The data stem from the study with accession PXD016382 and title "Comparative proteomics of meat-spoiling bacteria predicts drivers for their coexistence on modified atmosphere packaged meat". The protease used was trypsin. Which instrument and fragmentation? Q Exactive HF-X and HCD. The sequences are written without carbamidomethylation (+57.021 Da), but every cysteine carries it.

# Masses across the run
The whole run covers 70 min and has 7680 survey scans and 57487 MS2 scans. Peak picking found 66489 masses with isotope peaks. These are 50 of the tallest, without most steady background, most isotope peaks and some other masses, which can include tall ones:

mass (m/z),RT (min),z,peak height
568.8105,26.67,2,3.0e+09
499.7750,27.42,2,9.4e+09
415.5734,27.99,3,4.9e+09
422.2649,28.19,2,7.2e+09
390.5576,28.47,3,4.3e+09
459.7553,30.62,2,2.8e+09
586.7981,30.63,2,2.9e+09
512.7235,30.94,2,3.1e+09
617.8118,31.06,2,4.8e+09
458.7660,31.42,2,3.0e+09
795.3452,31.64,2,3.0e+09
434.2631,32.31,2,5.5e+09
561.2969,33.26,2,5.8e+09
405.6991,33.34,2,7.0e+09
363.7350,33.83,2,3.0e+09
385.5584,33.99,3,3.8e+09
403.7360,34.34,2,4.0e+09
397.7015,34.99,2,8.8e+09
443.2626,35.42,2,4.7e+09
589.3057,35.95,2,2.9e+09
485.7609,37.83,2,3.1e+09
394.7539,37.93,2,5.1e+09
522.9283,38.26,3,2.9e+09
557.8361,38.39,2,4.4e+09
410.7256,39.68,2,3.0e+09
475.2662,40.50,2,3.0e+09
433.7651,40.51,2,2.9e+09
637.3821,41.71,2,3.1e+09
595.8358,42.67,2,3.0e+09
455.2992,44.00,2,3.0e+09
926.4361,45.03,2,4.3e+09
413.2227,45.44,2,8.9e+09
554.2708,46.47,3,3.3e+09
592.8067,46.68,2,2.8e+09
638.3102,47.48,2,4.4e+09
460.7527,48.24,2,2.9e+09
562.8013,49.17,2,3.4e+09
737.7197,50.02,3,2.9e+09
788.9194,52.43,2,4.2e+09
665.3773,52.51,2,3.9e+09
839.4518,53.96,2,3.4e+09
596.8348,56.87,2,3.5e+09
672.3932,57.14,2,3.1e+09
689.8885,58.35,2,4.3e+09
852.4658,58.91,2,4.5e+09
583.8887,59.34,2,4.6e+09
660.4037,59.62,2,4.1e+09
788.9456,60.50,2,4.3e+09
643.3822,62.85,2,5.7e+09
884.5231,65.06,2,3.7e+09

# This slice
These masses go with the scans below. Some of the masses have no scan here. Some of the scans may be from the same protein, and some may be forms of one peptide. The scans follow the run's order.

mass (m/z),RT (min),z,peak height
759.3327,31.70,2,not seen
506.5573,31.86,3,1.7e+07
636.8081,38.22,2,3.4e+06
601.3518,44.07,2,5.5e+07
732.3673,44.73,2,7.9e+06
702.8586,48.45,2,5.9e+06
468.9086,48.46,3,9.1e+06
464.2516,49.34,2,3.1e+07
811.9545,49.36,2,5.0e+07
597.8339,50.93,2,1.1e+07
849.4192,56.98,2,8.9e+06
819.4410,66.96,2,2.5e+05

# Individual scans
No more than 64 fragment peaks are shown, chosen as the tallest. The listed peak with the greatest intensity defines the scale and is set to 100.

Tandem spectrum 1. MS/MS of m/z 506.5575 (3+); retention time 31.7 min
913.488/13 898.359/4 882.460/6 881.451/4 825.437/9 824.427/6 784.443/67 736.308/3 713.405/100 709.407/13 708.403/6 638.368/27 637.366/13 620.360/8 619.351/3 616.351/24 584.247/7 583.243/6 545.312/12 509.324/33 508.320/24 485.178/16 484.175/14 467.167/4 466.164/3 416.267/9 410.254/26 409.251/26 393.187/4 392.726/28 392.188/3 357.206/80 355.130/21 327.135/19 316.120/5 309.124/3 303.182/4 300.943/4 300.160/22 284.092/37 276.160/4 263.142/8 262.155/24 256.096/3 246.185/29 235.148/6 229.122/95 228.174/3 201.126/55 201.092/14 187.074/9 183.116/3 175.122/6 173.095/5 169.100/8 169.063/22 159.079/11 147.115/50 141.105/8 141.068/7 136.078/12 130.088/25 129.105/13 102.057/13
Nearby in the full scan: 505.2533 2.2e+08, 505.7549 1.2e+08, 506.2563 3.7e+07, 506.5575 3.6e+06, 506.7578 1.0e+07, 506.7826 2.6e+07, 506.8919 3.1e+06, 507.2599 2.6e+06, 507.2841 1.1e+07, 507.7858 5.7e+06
Peptide: VQYTQMCYCHK (uncertain)
Annotated peaks: y1 at 147.115, y1-NH3 at 130.088, immonium Y at 136.078

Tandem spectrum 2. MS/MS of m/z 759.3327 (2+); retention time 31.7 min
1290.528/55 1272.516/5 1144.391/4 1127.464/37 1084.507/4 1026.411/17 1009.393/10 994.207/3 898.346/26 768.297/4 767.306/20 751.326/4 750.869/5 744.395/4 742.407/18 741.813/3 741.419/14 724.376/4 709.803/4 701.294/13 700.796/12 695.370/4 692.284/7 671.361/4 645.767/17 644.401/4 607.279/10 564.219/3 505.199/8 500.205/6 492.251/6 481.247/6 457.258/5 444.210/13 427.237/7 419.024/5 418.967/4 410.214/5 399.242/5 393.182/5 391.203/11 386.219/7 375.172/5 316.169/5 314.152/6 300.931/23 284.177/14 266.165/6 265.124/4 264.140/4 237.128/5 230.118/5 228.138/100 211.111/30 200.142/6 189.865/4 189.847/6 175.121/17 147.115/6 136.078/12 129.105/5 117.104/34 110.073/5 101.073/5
Peptide: VQYTQMCYCHK (secure)
Annotated peaks: b2 at 228.138, y9 at 1290.528, y8 at 1127.464, b2-NH3 at 211.111, y6 at 898.346, y5 at 767.306, y7 at 1026.411, y9 2+ at 645.767, y2 at 284.177, y10-NH3 2+ at 701.294, y3 at 444.210, immonium Y at 136.078, y10-H2O 2+ at 700.796, b3 at 391.203, y4 at 607.279, y7-NH3 at 1009.393, y7-NH3 2+ at 505.199, y1 at 147.115, b4 at 492.251, y2-H2O at 266.165, a2 at 200.142, y1-H2O at 129.105, internal QYT at 393.182, internal YT-CO at 237.128, internal TQ at 230.118, internal QYT-H2O at 375.172, immonium Q at 101.073, immonium H at 110.073, y9-H2O at 1272.516, internal YT at 265.124, y10 2+ at 709.803

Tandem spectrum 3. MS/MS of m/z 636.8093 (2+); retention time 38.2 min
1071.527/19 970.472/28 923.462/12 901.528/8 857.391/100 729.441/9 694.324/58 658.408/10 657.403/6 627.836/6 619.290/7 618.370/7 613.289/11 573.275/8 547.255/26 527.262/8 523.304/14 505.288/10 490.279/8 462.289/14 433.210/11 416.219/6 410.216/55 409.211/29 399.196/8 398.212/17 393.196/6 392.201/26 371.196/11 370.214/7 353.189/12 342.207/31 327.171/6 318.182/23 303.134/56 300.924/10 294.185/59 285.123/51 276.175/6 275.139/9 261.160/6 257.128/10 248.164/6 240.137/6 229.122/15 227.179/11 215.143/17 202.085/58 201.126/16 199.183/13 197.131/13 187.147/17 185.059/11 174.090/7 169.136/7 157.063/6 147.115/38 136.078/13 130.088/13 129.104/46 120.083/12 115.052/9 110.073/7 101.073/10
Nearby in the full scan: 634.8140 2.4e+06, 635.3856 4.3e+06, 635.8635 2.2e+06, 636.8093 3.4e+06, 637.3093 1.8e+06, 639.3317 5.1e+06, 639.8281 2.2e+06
Peptide: SNTLYFNN(deam)GNK (secure)
Annotated peaks: y7 at 857.391, b2 at 202.085, y6 at 694.324, b3 at 303.134, b3-H2O at 285.123, y1-H2O at 129.104, y1 at 147.115, y8 at 970.472, y5 at 547.255, y3 at 318.182, y9 at 1071.527, b4-H2O at 398.212, internal TL-CO at 187.147, internal TL at 215.143, internal TL-H2O at 197.131, immonium Y at 136.078, y1-NH3 at 130.088, immonium F at 120.083, b2-NH3 at 185.059, y4 at 433.210, a3 at 275.139, b4-NH3 at 399.196, y9-H2O 2+ at 527.262, a2 at 174.090, y2 at 261.160, b4 at 416.219

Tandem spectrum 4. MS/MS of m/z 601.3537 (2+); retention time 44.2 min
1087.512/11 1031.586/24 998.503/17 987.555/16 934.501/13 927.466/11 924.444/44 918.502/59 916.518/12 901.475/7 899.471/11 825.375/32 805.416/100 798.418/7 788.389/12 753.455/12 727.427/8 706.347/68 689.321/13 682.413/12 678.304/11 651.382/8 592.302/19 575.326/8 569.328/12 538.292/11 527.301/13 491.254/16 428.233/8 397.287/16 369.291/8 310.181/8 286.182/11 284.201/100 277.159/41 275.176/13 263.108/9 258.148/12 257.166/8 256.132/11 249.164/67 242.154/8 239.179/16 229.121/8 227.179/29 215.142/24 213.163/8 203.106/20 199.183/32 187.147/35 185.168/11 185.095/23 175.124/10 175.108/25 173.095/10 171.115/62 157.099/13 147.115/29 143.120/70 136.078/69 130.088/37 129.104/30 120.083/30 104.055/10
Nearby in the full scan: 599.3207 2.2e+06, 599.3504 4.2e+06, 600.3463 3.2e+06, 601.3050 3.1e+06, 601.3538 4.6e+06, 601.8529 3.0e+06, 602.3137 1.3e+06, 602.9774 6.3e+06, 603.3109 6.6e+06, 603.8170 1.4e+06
Peptide: GILLVNTSEQK (secure)
Annotated peaks: b3 at 284.201, y7 at 805.416, a2 at 143.120, y6 at 706.347, b2 at 171.115, y8 at 918.502, y1-NH3 at 130.088, internal IL-CO at 199.183, y1-H2O at 129.104, y1 at 147.115, internal IL at 227.179, y9 at 1031.586, y5 at 592.302, y4 at 491.254, b4 at 397.287, y2 at 275.176, y6-NH3 at 689.321, y2-NH3 at 258.148, y7-NH3 at 788.389, internal LV-CO at 185.168, internal LV at 213.163, a4 at 369.291, y2-H2O at 257.166, y8-NH3 at 901.475
Another precursor seems to contribute: TTAEM(ox)IDLYK (2+, m/z 600.81): b2 at 203.106, y2 at 310.181, y4 at 538.292, y5 at 651.382, y6 at 798.418, y7 at 927.466, y8 at 998.503

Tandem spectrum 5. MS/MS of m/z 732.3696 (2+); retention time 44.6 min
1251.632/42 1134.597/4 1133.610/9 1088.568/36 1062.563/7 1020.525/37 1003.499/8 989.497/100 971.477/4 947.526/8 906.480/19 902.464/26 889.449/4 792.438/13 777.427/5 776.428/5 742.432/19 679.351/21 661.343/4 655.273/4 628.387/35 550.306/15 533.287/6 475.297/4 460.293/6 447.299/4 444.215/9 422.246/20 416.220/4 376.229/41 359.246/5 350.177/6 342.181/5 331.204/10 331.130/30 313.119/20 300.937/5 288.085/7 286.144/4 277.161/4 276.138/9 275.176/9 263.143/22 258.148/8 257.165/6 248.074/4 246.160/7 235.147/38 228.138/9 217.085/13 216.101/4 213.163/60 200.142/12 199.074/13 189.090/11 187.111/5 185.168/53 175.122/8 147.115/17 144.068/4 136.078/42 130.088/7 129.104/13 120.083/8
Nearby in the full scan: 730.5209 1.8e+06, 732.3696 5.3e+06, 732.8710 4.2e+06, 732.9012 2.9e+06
Peptide: DTNLNNLEQFQK (secure)
Annotated peaks: y8 at 1020.525, b3 at 331.130, y5 at 679.351, b3-H2O at 313.119, y3 at 422.246, y7 at 906.480, y1 at 147.115, y4 at 550.306, b2 at 217.085, y1-H2O at 129.104, b2-H2O at 199.074, y6 at 792.438, a2 at 189.090, y9 at 1133.610, y2 at 275.176, b4 at 444.215, y8-NH3 at 1003.499, immonium F at 120.083, y2-NH3 at 258.148, y1-NH3 at 130.088, y2-H2O at 257.165, internal NLN at 342.181, a4 at 416.220, y5-H2O at 661.343, b6-NH3 at 655.273, y7-NH3 at 889.449

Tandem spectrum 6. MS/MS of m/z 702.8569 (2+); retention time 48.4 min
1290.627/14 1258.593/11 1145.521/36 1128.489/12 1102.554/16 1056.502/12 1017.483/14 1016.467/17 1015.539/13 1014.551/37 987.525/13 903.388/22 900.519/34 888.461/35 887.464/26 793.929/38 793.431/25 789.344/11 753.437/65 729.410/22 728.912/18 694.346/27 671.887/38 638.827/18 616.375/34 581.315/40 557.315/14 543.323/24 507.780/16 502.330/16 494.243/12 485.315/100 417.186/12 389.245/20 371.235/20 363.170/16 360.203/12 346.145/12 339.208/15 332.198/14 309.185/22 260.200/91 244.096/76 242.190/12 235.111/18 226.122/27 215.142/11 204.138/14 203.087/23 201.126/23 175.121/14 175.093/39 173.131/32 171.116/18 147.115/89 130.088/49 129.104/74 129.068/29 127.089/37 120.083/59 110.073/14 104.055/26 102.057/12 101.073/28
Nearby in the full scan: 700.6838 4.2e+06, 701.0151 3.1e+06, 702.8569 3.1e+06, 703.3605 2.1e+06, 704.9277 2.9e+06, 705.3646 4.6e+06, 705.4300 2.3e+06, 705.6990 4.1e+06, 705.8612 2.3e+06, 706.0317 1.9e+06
Peptide: GADFNFHNIELK (secure)
Annotated peaks: y2 at 260.200, y1 at 147.115, b3 at 244.096, y1-H2O at 129.104, y6 at 753.437, immonium F at 120.083, y1-NH3 at 130.088, y9 2+ at 581.315, y8 at 1014.551, b10 at 1145.521, y5 at 616.375, b2 at 129.068, a2 at 101.073, parent-NH3 2+ at 694.346, b8 at 903.388, y3-H2O at 371.235, y3 at 389.245, y10 2+ at 638.827, b9 at 1016.467, y4 at 502.330, y8 2+ at 507.780, immonium H at 110.073, internal HNIE at 494.243, b10-NH3 at 1128.489, immonium E at 102.057, y2-H2O at 242.190, b11 at 1258.593, b7 at 789.344

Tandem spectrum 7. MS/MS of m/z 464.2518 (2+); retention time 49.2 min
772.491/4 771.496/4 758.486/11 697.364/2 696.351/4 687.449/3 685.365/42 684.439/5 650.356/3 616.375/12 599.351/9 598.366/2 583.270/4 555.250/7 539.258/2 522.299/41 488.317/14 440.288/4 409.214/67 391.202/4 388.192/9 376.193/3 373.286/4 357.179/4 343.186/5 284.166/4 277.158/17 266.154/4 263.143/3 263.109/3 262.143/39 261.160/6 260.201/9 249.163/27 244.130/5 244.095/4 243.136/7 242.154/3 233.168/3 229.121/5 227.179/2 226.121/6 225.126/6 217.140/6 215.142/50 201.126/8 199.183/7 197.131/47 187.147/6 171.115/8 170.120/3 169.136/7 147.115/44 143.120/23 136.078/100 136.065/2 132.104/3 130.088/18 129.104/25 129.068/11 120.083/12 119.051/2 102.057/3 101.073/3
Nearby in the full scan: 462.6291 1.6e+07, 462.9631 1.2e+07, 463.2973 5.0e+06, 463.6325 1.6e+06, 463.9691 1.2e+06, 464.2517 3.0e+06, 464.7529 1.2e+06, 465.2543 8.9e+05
Peptide: EIYLFDK (secure)
Annotated peaks: immonium Y at 136.078, y3 at 409.214, a2 at 215.142, y1 at 147.115, y5 at 685.365, y4 at 522.299, y2 at 262.143, internal IY-CO at 249.163, y1-H2O at 129.104, y1-NH3 at 130.088, internal IY at 277.158, immonium F at 120.083, b3-H2O at 388.192, b2 at 243.136, b2-H2O at 225.126, y2-H2O at 244.130, y5 2+ at 343.186, y3-H2O at 391.202, a1 at 102.057, internal LFD at 376.193, internal YLFD at 539.258

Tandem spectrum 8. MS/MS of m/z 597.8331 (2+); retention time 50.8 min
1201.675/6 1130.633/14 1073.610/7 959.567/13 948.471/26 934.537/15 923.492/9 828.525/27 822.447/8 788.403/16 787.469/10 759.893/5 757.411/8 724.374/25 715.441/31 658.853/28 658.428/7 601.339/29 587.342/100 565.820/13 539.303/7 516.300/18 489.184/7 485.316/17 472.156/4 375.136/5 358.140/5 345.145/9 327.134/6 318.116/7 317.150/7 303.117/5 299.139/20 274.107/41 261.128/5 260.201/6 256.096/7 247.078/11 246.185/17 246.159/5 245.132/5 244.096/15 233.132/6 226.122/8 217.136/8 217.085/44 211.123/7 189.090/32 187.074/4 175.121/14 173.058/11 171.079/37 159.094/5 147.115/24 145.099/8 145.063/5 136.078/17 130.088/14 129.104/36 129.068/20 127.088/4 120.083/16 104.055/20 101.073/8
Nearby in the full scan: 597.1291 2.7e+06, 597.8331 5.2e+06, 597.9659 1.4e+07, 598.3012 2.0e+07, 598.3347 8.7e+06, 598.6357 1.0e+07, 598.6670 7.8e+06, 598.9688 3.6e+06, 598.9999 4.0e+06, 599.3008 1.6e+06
Peptide: YPFETSPLIK (probable)
Annotated peaks: y1-H2O at 129.104, y1 at 147.115, y9 2+ at 516.300, immonium Y at 136.078, immonium F at 120.083, y8 at 934.537, y1-NH3 at 130.088, y7 at 787.469, y6 at 658.428, a2 at 233.132, y2 at 260.201, b2 at 261.128

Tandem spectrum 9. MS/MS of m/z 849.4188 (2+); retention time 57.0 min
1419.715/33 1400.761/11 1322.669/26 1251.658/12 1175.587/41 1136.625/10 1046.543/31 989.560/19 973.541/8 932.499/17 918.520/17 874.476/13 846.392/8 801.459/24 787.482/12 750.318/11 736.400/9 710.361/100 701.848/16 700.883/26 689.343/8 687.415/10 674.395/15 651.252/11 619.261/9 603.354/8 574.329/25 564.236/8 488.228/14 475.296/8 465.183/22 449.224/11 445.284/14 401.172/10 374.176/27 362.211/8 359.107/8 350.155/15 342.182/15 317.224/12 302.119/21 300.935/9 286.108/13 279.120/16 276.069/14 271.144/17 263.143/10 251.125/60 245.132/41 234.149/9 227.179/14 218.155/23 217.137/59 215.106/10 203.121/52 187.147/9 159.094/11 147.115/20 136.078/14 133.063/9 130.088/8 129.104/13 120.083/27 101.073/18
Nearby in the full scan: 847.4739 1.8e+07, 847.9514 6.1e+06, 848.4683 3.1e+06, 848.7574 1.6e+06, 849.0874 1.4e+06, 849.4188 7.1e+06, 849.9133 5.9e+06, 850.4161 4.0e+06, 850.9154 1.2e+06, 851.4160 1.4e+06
Peptide: FMPFENMNIEQVAK (secure)
Annotated peaks: y12 2+ at 710.361, a2 at 251.125, y10 at 1175.587, y12 at 1419.715, y9 at 1046.543, immonium F at 120.083, internal PFE at 374.176, y11 at 1322.669, y5 at 574.329, y7 at 801.459, y2 at 218.155, y1 at 147.115, immonium Q at 101.073, y8 at 932.499, y12-NH3 2+ at 701.848, b2 at 279.120, y4 at 445.284, internal MNIE at 488.228, y1-H2O at 129.104, y3 at 317.224, y6 at 687.415, internal PFENM at 619.261, y1-NH3 at 130.088
Another precursor seems to contribute: DCTADFAMLAQLQSK (2+, m/z 849.91): y2 at 234.149, b2 at 276.069, y3 at 362.211, y4 at 475.296, y5 at 603.354, y6 at 674.395, y7 at 787.482, y8 at 918.520, y9 at 989.560, y10 at 1136.625, y11 at 1251.658

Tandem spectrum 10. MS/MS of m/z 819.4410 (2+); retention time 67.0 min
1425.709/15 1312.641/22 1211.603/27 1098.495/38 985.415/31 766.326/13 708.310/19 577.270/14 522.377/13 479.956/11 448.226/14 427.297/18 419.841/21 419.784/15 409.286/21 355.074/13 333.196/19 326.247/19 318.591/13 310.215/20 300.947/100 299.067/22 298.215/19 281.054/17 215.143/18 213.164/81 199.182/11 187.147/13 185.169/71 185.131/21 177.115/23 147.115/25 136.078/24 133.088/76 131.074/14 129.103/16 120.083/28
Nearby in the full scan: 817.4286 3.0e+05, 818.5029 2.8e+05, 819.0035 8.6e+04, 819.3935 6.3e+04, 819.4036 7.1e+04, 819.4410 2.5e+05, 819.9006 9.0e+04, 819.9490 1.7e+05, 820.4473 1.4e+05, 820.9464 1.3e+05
Peptide: LVLTIINYMEDWK (probable)
Annotated peaks: b2 at 213.164, a2 at 185.169, y8 at 1098.495, y7 at 985.415, y9 at 1211.603, y1 at 147.115, immonium Y at 136.078, y10 at 1312.641, b4-H2O at 409.286, y2 at 333.196, y5 at 708.310, b3 at 326.247, b4 at 427.297, y1-H2O at 129.103, y11 at 1425.709, y3 at 448.226, y4 at 577.270, b5-H2O at 522.377

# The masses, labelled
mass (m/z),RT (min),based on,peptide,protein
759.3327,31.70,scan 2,VQYTQMCYCHK,Uncharacterized protein (A0A1D2LG58)
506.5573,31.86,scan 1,VQYTQMCYCHK (uncertain),"Uncharacterized protein (A0A1D2LG58), if the peptide is right"
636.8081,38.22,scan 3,SNTLYFNN(deam)GNK,Uncharacterized protein (A0A1D2LG58)
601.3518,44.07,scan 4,GILLVNTSEQK,Uncharacterized protein (A0A1D2LG58)
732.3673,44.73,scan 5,DTNLNNLEQFQK,DNA mismatch repair protein MutH (A0A291KD57)
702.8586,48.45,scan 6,GADFNFHNIELK,DNA mismatch repair protein MutH (A0A291KD57)
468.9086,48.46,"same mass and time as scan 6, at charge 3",GADFNFHNIELK,DNA mismatch repair protein MutH (A0A291KD57)
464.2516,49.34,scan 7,EIYLFDK,Uncharacterized protein (A0A1D2LG58)
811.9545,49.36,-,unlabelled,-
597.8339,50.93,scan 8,YPFETSPLIK,DNA mismatch repair protein MutH (A0A291KD57)
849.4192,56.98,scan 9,FMPFENMNIEQVAK,DNA mismatch repair protein MutH (A0A291KD57)
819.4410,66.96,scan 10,LVLTIINYMEDWK,DNA mismatch repair protein MutH (A0A291KD57)

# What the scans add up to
- Scans 2, 3, 4 and 7: 4 peptides of Uncharacterized protein (BTBSAS_70123, A0A1D2LG58). These scans cover residues 14-24, 87-93 and 149-170 of its 218 residues. Scan 1 may belong here too.
- Scans 5, 6, 8, 9 and 10: 5 peptides of DNA mismatch repair protein MutH (CNY62_00600, A0A291KD57). These scans cover residues 81-92, 116-138, 271-284 and 313-324 of its 483 residues.